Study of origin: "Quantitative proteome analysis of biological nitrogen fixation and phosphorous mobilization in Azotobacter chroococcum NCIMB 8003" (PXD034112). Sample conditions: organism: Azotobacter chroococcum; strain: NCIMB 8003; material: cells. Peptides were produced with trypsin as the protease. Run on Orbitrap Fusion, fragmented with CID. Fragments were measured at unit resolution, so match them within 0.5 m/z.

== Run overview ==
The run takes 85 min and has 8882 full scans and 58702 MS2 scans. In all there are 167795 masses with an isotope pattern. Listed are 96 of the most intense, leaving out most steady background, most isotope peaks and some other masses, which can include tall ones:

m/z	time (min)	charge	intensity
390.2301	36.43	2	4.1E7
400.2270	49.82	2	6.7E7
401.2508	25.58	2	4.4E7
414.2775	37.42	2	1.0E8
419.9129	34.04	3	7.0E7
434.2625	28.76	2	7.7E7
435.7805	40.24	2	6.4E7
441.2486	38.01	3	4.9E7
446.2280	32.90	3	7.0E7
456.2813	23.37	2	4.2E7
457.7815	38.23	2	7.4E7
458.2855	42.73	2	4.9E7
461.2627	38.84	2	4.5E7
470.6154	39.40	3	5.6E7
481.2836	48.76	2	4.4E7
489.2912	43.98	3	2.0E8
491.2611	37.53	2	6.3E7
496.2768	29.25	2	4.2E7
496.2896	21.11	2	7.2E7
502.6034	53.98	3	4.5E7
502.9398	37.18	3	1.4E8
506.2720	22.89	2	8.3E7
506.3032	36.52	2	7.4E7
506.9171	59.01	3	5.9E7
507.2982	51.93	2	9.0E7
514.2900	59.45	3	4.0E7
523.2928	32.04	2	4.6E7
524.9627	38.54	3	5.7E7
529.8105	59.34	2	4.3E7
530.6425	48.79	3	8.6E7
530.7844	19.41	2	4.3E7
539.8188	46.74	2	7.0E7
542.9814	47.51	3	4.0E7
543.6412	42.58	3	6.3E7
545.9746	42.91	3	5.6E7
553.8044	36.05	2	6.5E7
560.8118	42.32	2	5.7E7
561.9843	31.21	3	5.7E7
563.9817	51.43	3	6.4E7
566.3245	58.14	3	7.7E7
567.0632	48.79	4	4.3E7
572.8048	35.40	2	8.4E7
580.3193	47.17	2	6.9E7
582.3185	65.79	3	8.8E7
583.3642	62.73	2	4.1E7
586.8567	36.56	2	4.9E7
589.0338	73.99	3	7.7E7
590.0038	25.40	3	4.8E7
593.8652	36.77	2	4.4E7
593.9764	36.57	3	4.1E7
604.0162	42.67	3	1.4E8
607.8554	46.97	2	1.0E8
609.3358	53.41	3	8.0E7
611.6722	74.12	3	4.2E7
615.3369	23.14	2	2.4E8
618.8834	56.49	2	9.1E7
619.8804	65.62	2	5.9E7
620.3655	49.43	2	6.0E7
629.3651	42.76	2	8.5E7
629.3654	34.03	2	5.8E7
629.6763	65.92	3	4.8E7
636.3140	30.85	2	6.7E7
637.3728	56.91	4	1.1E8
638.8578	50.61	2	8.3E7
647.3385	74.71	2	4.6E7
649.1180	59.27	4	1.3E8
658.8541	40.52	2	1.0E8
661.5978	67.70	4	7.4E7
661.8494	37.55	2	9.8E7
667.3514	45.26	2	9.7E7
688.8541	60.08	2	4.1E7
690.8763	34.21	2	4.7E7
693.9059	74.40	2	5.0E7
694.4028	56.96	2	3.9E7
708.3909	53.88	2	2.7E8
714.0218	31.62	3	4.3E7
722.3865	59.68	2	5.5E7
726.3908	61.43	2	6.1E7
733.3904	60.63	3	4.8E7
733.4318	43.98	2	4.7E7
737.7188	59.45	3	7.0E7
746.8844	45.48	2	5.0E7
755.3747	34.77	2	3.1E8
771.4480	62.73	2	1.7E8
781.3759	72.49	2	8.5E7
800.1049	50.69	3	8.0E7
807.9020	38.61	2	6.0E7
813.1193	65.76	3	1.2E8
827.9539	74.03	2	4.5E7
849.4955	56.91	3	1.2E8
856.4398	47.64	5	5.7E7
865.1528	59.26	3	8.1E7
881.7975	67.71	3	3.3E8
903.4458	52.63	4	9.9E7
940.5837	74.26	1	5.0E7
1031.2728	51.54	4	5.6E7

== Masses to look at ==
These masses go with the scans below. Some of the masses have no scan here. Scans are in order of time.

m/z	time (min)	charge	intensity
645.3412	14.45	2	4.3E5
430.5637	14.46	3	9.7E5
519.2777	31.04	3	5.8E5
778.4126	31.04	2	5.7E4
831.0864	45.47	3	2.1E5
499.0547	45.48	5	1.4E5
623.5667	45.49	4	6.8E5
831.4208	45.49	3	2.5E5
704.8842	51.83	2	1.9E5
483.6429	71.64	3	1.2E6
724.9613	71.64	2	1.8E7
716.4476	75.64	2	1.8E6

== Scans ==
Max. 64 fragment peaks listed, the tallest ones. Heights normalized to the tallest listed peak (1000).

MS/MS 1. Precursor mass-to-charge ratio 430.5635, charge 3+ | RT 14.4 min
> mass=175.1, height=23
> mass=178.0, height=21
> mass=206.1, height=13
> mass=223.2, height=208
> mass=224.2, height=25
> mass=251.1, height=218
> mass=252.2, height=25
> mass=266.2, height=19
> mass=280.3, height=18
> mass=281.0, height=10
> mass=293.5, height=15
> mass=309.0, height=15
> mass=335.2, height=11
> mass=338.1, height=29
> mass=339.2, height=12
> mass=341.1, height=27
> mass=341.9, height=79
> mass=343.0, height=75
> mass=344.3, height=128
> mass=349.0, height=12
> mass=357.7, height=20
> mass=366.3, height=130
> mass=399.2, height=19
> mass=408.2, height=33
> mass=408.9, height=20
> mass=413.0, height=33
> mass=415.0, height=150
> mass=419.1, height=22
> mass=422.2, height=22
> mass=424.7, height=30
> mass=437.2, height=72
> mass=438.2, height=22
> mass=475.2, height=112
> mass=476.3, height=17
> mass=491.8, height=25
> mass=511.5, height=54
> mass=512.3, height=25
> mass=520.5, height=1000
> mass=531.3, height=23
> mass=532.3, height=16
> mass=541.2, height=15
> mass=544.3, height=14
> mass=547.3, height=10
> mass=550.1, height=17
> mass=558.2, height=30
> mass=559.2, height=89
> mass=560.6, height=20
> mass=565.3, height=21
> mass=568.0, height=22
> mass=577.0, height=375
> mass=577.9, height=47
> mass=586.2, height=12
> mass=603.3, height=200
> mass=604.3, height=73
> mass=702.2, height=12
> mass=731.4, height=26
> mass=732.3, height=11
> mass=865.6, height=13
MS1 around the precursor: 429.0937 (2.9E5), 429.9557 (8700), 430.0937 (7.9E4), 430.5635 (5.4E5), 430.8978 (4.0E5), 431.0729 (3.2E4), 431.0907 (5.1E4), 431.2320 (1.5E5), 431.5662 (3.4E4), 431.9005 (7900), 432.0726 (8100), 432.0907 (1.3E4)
Ions assigned: 175.1 y1, 223.2 a2, 251.1 b2, 338.1 y2, 344.3 b7 2+, 366.3 y5 2+, 408.2 b8 2+, 422.2 b5, 475.2 y3, 476.3 y3 13C, 491.8 y8 2+, 520.5 y9 2+, 558.2 b10 2+, 559.2 b6, 577.0 y10 2+, 603.3 y4, 604.3 y4 13C, 731.4 y5, 732.3 y5 13C
Hits:
1. HIGGGHKQHYR: secure

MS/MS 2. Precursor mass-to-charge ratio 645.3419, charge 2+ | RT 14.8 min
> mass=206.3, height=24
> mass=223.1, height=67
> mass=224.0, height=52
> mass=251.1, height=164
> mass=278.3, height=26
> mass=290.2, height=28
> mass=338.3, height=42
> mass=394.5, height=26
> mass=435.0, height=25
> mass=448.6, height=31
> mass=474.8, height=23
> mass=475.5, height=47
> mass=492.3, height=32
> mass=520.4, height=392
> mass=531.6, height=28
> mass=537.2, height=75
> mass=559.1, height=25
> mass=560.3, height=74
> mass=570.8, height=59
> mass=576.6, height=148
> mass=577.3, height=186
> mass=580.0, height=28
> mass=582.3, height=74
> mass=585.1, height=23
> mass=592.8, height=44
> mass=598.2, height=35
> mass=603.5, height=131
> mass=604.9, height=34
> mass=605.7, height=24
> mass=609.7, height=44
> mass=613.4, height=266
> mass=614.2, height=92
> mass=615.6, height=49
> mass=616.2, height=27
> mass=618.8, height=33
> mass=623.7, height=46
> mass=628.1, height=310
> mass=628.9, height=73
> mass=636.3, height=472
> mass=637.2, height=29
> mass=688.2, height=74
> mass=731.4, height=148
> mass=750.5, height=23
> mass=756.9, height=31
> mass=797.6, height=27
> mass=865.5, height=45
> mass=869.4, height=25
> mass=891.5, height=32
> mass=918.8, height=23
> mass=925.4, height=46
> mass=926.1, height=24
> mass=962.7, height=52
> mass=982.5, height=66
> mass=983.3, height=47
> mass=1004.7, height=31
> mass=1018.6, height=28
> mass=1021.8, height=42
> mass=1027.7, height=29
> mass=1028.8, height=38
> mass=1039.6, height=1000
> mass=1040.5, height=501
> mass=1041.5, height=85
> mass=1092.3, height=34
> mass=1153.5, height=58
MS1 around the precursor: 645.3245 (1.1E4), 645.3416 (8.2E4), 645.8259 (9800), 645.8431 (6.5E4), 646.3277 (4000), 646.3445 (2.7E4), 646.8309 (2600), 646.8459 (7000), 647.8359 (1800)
The same neutral mass as scan 1, in a different charge state and at about the same time. The peaks in common include scan 1's b2, y2, y4, y5, y9 2+ and y10 2+.
Ions assigned: 223.1 a2, 251.1 b2, 290.2 b3-H2O, 338.3 y2, 520.4 y9 2+, 577.3 y10 2+, 603.5 y4, 636.3 precursor-H2O 2+, 731.4 y5, 925.4 y7, 982.5 y8, 983.3 y8 13C, 1039.6 y9, 1040.5 y9 13C
Hits:
1. HIGGGHKQHYR: secure

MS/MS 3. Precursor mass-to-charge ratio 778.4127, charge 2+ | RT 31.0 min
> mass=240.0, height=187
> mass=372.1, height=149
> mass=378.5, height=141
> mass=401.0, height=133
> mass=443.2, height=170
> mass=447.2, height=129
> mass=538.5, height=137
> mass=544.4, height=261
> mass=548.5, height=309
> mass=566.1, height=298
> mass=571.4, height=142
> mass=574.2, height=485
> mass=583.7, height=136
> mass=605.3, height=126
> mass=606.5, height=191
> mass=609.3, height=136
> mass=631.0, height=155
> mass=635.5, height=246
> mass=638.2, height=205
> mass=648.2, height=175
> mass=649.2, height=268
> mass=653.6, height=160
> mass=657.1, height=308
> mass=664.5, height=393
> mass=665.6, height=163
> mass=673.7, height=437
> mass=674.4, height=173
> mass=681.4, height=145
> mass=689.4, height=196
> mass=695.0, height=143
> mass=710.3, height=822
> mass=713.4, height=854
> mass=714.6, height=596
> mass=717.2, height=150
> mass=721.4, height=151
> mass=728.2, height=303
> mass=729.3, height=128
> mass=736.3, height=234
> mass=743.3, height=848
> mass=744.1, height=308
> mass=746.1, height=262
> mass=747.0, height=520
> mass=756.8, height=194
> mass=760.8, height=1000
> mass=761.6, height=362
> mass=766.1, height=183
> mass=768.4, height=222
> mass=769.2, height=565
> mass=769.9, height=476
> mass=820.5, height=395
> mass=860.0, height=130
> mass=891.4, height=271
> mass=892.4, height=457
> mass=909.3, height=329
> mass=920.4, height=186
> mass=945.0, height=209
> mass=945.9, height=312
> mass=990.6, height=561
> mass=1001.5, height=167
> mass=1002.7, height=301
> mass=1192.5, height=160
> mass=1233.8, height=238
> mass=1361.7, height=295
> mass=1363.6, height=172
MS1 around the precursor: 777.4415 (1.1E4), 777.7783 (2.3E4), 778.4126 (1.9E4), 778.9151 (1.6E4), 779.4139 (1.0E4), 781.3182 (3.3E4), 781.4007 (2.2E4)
Ions assigned: 544.4 y4, 566.1 b6, 648.2 b7-NH3, 673.7 y5, 681.4 y12 2+, 710.3 y13 2+, 736.3 b8, 769.2 precursor-H2O 2+, 820.5 y6, 891.4 y7, 990.6 y8, 1233.8 y10, 1361.7 y12, 1363.6 b13-H2O
Hits:
1. HGGANEVAFEIQKR: secure

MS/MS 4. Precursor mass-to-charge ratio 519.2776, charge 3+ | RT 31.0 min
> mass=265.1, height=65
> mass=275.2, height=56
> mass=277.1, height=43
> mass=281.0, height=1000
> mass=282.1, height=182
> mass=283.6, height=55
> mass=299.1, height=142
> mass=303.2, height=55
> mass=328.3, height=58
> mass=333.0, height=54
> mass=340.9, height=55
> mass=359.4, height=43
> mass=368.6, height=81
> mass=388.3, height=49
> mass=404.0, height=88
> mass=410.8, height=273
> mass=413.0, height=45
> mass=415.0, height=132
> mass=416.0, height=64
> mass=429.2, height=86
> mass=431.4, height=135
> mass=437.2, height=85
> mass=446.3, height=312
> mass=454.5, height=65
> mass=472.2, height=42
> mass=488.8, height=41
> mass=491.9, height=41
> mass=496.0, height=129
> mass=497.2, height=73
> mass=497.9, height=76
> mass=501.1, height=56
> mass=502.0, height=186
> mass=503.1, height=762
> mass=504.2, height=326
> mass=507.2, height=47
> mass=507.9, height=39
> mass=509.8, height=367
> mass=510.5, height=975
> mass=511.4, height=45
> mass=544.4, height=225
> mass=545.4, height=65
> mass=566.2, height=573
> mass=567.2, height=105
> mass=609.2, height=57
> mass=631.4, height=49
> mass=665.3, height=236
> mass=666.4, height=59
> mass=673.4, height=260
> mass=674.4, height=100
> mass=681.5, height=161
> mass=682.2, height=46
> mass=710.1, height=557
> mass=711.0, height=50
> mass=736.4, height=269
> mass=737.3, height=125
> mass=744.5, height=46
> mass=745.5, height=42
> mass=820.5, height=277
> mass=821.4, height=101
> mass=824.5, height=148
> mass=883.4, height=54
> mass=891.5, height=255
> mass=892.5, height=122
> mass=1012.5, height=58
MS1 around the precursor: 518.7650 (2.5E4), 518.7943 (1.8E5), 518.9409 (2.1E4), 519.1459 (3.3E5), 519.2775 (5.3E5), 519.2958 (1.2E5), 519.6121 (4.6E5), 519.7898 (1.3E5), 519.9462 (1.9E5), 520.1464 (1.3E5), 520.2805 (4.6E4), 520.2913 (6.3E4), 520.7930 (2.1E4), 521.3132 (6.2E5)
Same neutral mass as scan 3, in a different charge state and at about the same time. Shared peaks include that scan's b6, b8, y4, y5, y6, y7, y12 2+ and y13 2+.
Ions assigned: 303.2 y2, 368.6 b8 2+, 410.8 y6 2+, 431.4 y3, 437.2 b5, 446.3 y7 2+, 496.0 y8 2+, 544.4 y4, 545.4 y4 13C, 566.2 b6, 567.2 b6 13C, 665.3 b7, 666.4 b7 13C, 673.4 y5, 674.4 y5 13C, 681.5 y12 2+, 710.1 y13 2+, 736.4 b8, 737.3 b8 13C, 820.5 y6, 821.4 y6 13C, 883.4 b9, 891.5 y7, 892.5 y7 13C, 1012.5 b10
Hits:
1. HGGANEVAFEIQKR: secure

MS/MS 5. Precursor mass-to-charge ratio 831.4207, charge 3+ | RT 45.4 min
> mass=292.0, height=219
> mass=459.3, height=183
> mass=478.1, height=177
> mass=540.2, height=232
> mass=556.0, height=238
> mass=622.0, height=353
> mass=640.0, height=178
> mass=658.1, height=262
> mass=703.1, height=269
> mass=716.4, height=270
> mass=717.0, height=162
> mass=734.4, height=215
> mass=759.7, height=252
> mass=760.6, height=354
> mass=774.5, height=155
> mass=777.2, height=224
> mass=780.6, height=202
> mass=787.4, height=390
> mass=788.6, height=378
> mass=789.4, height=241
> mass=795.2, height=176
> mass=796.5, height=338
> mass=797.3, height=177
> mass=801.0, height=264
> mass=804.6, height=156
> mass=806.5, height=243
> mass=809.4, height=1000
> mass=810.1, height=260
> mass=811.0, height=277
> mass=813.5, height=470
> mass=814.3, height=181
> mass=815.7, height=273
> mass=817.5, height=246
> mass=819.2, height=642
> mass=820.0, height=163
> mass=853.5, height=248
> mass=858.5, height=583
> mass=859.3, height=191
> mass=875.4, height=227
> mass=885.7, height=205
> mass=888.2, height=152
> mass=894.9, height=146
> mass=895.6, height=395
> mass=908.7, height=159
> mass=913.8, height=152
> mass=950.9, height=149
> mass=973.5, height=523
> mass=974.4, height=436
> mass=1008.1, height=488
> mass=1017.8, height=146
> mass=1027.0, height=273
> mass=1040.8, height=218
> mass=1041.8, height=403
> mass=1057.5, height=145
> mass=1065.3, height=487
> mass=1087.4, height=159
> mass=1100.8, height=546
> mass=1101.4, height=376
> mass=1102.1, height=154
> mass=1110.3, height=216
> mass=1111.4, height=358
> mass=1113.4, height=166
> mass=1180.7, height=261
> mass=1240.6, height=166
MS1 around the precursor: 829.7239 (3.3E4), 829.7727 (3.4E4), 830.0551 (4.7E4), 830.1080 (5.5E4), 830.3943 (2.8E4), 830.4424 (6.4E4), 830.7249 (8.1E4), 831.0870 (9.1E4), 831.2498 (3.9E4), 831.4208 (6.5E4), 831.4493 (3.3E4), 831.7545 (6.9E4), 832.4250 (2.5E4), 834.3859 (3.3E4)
Ions assigned: 292.0 b2, 459.3 y4, 478.1 b4, 556.0 y10 2+, 703.1 y12 2+, 716.4 y6, 760.6 y13 2+, 787.4 y7, 817.5 b13 2+, 858.5 y8, 859.3 y8 13C, 875.4 b7, 950.9 y16 2+, 973.5 y9, 1065.3 y18 2+, 1087.4 b9, 1100.8 y19 2+
Hits:
1. YQADLKRPDFFHDAAQENAVR with an M+1 precursor: secure

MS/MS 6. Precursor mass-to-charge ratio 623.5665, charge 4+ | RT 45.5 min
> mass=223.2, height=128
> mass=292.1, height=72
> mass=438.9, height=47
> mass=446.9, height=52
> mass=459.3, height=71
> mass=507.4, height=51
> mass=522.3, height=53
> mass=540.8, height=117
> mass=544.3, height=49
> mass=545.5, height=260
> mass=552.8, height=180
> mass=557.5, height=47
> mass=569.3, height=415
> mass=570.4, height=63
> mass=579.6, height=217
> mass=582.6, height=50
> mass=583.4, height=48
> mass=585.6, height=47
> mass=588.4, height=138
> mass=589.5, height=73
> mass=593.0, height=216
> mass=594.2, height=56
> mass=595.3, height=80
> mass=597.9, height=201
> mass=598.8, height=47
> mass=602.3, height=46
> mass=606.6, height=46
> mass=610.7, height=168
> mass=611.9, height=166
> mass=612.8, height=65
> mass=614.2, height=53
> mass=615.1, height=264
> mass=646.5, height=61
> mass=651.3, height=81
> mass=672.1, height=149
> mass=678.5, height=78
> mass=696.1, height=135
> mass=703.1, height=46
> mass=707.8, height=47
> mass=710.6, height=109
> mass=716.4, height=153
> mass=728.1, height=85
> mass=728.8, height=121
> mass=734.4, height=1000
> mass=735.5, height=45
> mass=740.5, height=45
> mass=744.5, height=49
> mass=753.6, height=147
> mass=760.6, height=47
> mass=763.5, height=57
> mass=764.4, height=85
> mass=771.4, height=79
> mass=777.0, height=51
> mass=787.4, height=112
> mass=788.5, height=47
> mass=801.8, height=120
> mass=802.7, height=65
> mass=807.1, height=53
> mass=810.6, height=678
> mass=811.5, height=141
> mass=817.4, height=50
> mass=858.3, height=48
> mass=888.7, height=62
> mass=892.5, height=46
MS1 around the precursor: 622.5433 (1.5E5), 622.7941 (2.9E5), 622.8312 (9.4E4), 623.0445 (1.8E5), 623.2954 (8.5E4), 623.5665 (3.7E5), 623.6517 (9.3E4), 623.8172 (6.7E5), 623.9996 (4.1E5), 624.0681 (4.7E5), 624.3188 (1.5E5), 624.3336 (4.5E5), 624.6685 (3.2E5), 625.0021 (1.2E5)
Ions assigned: 292.1 b2, 459.3 y4, 545.5 b13 3+, 569.3 b14 3+, 588.4 y5, 593.0 b15 3+, 672.1 y17 3+, 703.1 y12 2+, 710.6 y18 3+ or b18-H2O 3+, 716.4 y6, 734.4 y19 3+, 787.4 y7, 788.5 y7 13C, 817.4 b13 2+
Hits:
1. YQADLKRPDFFHDAAQENAVR: secure

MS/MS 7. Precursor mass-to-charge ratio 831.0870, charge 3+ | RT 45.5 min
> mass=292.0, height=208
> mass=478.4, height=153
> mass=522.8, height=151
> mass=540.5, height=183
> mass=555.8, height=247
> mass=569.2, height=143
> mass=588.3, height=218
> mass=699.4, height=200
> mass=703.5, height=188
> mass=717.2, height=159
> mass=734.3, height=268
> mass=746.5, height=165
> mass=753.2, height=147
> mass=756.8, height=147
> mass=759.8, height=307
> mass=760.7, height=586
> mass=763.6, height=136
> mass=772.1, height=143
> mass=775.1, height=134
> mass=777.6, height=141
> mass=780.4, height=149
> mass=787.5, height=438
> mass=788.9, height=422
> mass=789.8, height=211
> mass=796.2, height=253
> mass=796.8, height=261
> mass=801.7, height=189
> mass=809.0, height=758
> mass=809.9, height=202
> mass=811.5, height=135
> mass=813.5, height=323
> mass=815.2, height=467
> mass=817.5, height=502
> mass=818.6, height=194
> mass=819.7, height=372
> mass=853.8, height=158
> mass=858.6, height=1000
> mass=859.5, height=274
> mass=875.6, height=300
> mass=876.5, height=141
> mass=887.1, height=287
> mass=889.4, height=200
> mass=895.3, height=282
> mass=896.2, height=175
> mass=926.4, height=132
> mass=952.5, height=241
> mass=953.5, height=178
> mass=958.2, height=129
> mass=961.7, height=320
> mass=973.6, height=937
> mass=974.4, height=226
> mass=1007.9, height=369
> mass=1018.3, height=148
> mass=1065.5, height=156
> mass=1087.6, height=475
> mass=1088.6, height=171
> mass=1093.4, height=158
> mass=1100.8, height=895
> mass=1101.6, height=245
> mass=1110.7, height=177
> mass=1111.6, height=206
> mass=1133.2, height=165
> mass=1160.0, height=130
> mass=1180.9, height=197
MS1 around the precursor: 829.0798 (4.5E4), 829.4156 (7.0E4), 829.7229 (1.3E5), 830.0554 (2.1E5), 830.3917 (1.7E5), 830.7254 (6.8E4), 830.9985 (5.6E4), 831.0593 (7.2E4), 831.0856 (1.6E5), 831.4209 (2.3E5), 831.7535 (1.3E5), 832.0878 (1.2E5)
Same neutral mass as scan 6, at another charge and at about the same time. Shared peaks include that scan's b13 2+, y5 and y7.
Ions assigned: 555.8 y10 2+, 588.3 y5, 759.8 b12 2+, 760.7 y13 2+, 787.5 y7, 809.0 y14 2+, 817.5 b13 2+, 858.6 y8, 859.5 y8 13C, 875.6 b7, 876.5 b7 13C, 887.1 y15 2+, 952.5 b16 2+, 973.6 y9, 974.4 y9 13C, 1007.9 y17 2+, 1087.6 b9, 1088.6 b9 13C, 1100.8 y19 2+, 1110.7 y10
Hits:
1. YQADLKRPDFFHDAAQENAVR: secure

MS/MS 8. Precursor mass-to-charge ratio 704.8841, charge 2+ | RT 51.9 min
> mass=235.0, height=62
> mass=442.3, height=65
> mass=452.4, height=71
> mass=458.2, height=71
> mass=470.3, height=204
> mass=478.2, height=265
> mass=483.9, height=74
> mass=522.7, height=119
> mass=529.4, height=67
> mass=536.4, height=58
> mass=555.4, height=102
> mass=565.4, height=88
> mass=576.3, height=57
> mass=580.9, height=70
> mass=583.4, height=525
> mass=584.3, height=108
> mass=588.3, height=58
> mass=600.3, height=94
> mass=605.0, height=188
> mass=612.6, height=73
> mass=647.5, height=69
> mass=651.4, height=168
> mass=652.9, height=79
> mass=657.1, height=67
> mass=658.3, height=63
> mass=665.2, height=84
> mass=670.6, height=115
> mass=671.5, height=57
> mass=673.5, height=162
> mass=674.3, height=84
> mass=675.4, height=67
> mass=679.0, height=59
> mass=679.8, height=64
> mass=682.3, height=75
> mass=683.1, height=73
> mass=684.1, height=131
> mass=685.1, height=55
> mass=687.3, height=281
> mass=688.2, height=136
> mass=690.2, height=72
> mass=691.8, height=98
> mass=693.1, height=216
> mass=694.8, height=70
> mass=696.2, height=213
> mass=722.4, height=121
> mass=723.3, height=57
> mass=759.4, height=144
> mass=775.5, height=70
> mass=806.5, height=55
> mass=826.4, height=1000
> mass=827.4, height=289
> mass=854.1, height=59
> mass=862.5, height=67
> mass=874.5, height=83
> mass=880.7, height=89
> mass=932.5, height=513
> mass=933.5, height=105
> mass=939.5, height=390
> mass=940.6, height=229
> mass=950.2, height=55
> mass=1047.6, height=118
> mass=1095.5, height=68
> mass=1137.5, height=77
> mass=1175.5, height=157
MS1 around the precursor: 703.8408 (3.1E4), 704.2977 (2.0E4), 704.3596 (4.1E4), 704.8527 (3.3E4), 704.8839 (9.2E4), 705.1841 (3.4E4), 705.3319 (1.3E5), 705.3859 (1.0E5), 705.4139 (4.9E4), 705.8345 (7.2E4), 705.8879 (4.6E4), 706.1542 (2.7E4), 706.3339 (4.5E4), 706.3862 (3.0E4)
Ions assigned: 442.3 a5, 452.4 b5-H2O, 458.2 y4, 470.3 b5, 529.4 y5, 555.4 a6, 565.4 b6-H2O, 583.4 b6, 584.3 b6 13C, 605.0 y12 2+, 696.2 precursor-H2O 2+, 826.4 y8, 827.4 y8 13C, 862.5 b9-H2O, 880.7 b9, 939.5 y9, 940.6 y9 13C, 1095.5 y11, 1137.5 b12
Hits:
1. AELGVLPAEAGEPR: secure

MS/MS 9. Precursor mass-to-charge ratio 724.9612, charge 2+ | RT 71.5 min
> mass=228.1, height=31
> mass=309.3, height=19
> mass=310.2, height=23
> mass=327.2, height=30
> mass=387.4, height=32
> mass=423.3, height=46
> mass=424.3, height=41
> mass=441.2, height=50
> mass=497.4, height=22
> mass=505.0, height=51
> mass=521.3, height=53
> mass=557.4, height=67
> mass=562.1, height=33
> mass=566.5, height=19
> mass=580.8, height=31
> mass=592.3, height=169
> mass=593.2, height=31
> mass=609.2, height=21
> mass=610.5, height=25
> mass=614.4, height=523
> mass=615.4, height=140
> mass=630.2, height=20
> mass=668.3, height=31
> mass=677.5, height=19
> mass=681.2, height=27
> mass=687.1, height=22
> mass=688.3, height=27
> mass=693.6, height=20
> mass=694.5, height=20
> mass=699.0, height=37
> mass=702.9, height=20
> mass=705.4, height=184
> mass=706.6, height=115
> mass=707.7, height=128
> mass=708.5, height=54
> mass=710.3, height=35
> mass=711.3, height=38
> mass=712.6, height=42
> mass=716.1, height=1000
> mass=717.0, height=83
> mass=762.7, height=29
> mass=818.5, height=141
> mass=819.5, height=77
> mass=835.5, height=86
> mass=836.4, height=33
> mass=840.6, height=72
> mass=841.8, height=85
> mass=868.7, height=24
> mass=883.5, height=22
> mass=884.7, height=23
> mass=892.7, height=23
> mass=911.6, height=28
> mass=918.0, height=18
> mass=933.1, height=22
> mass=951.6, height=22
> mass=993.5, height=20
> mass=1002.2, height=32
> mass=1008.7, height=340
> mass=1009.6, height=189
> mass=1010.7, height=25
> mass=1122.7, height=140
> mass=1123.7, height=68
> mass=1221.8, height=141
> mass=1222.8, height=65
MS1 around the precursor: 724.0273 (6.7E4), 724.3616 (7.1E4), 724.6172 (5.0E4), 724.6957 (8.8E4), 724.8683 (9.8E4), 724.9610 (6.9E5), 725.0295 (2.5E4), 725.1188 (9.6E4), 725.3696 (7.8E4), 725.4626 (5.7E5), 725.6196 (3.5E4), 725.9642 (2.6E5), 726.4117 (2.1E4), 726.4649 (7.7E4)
Ions assigned: 228.1 b2, 309.3 b3-H2O, 310.2 b3-NH3, 327.2 b3, 387.4 y3, 423.3 b4-H2O, 441.2 b4, 505.0 y10 2+, 521.3 b5-NH3, 557.4 y5, 562.1 y11 2+, 592.3 b6-NH3, 593.2 b6-NH3 13C, 609.2 b6, 614.4 y6, 615.4 y6 13C, 705.4 b7-NH3, 716.1 precursor-H2O 2+, 818.5 b8-NH3, 819.5 b8-NH3 13C, 835.5 b8, 836.4 b8 13C, 840.6 y8, 892.7 b9, 911.6 y9, 1008.7 y10, 1009.6 y10 13C, 1122.7 y11, 1123.7 y11 13C, 1221.8 y12, 1222.8 y12 13C
Hits:
1. QVVNPALIGGLVIR: secure

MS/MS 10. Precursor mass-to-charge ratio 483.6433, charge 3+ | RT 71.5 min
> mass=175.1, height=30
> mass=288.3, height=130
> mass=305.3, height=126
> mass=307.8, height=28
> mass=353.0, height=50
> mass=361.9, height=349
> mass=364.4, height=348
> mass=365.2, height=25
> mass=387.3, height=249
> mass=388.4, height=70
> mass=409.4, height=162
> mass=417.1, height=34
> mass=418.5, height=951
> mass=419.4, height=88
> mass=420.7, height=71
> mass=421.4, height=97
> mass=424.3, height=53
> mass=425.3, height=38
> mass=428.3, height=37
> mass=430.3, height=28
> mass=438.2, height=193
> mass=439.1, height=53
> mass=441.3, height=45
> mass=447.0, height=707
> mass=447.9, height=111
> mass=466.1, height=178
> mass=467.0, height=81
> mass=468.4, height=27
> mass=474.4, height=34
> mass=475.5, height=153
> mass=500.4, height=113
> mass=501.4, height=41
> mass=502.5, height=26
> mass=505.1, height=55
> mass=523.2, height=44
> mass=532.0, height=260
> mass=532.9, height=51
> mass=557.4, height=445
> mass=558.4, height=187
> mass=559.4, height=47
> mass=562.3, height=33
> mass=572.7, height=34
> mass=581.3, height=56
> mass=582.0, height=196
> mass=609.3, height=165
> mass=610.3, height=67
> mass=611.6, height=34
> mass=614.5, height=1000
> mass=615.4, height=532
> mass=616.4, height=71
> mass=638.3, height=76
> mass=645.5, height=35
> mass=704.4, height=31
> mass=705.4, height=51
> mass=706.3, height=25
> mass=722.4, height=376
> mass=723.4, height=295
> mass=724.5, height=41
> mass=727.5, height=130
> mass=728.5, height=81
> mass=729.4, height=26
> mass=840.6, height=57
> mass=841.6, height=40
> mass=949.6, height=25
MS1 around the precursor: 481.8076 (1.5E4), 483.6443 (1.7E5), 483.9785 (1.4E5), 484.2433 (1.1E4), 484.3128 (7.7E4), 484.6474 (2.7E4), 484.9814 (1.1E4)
Same neutral mass as scan 9, at another charge and at about the same time. The peaks in common include scan 9's b4, b6, y3, y5, y6 and y8.
Ions assigned: 175.1 y1, 288.3 y2, 305.3 b6 2+, 307.8 y6 2+, 361.9 b7 2+, 364.4 y7 2+, 387.3 y3, 388.4 y3 13C, 409.4 b8-H2O 2+, 418.5 b8 2+, 420.7 y8 2+, 424.3 b4-NH3, 441.3 b4, 447.0 b9 2+, 475.5 b10 2+, 500.4 y4, 501.4 y4 13C, 532.0 b11 2+, 557.4 y5, 558.4 y5 13C, 609.3 b6, 610.3 b6 13C, 611.6 y12 2+, 614.5 y6, 615.4 y6 13C, 704.4 b7-H2O, 705.4 b7-NH3, 706.3 b7-NH3 13C, 722.4 b7, 727.5 y7, 840.6 y8, 949.6 b10
Hits:
1. QVVNPALIGGLVIR: secure

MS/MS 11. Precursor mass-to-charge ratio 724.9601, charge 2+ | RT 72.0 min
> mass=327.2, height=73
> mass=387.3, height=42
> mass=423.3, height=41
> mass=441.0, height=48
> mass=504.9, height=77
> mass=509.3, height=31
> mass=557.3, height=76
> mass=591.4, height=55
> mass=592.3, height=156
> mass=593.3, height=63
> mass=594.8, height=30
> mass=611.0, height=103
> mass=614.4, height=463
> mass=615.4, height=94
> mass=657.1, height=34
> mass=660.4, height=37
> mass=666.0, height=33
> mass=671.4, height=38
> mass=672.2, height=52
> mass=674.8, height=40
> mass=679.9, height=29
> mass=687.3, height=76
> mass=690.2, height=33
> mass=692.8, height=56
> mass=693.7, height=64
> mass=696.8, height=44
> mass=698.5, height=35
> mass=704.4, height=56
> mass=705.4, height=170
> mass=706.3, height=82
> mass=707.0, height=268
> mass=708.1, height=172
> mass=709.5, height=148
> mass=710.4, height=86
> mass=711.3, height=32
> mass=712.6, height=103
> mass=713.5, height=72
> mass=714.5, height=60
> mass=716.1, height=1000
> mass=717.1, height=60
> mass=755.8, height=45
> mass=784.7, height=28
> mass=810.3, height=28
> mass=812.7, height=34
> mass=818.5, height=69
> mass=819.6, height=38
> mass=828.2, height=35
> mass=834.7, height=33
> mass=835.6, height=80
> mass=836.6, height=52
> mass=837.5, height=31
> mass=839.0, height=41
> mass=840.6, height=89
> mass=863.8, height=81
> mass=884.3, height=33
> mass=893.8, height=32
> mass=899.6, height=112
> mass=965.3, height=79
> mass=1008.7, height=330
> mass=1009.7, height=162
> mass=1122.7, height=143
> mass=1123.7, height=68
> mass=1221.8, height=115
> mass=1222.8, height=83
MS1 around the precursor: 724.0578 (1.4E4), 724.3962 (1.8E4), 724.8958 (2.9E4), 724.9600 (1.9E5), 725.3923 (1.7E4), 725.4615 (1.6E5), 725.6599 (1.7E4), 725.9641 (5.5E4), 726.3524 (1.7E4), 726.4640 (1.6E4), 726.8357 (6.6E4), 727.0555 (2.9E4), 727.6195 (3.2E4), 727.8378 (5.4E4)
Same precursor as scan 9. The peaks in common include scan 9's y3, y5, y6, y8, y10, y10 2+, y11 and y12.
Ions assigned: 327.2 b3, 387.3 y3, 423.3 b4-H2O, 504.9 y10 2+, 557.3 y5, 591.4 b6-H2O, 592.3 b6-NH3, 593.3 b6-NH3 13C, 614.4 y6, 615.4 y6 13C, 704.4 b7-H2O, 705.4 b7-NH3, 706.3 b7-NH3 13C, 709.5 y7-H2O, 710.4 y7-H2O 13C, 716.1 precursor-H2O 2+, 818.5 b8-NH3, 819.6 b8-NH3 13C, 835.6 b8, 836.6 b8 13C, 840.6 y8, 1008.7 y10, 1009.7 y10 13C, 1122.7 y11, 1123.7 y11 13C, 1221.8 y12, 1222.8 y12 13C
Hits:
1. QVVNPALIGGLVIR: secure

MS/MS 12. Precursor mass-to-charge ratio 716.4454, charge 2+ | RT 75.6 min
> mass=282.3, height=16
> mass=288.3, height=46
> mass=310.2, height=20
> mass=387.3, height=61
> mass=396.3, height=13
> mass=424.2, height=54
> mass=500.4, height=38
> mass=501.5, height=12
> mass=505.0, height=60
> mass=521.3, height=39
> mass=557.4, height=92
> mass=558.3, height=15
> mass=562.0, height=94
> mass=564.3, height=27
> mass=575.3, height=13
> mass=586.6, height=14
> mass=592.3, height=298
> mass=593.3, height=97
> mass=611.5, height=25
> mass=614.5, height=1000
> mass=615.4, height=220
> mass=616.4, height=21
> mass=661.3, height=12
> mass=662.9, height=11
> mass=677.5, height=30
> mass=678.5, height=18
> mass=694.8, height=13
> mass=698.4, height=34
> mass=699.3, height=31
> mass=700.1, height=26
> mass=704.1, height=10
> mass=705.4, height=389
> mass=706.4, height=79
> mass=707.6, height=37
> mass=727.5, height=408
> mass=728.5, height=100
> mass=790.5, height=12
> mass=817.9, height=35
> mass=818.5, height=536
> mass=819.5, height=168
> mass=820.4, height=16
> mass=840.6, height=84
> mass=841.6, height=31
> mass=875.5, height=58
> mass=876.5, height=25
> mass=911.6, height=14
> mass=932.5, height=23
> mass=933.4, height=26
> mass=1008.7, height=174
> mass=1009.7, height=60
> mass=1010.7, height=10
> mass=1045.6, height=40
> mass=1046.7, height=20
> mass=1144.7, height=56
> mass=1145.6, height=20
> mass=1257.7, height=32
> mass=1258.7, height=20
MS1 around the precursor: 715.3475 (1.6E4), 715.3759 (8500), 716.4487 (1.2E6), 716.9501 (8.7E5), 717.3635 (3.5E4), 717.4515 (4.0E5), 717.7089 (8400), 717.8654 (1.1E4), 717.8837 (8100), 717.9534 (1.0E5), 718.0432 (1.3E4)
Against scan 11, this peptide measures about 17.03 Da lighter. Recurring here: scan 11's y3, y5, y6, y8, y10 and y10 2+. Shifted by that mass: scan 11's b3 to 310.2, b8 to 818.5.
Ions assigned: 282.3 a3, 288.3 y2, 310.2 b3, 387.3 y3, 424.2 b4, 500.4 y4, 501.5 y4 13C, 505.0 y10 2+, 521.3 b5, 557.4 y5, 558.3 y5 13C, 562.0 y11 2+, 564.3 a6, 575.3 b6-NH3, 592.3 b6, 593.3 b6 13C, 611.5 y12 2+, 614.5 y6, 615.4 y6 13C, 677.5 a7, 705.4 b7, 706.4 b7 13C, 727.5 y7, 728.5 y7 13C, 818.5 b8, 819.5 b8 13C, 840.6 y8, 841.6 y8 13C, 875.5 b9, 876.5 b9 13C, 932.5 b10, 1008.7 y10, 1009.7 y10 13C, 1045.6 b11, 1046.7 b11 13C, 1144.7 b12, 1145.6 b12 13C, 1257.7 b13, 1258.7 b13 13C
Hits:
1. (pyro)-QVVNPALIGGLVIR: secure

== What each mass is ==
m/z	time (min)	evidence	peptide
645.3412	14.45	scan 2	HIGGGHKQHYR
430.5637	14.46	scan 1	HIGGGHKQHYR
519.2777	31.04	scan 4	HGGANEVAFEIQKR
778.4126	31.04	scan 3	HGGANEVAFEIQKR
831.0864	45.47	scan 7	YQADLKRPDFFHDAAQENAVR
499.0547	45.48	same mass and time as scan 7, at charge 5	YQADLKRPDFFHDAAQENAVR
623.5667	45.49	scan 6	YQADLKRPDFFHDAAQENAVR
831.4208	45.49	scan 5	YQADLKRPDFFHDAAQENAVR with an M+1 precursor
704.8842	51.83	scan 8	AELGVLPAEAGEPR
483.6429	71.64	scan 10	QVVNPALIGGLVIR
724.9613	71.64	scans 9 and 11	QVVNPALIGGLVIR
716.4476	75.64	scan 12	(pyro)-QVVNPALIGGLVIR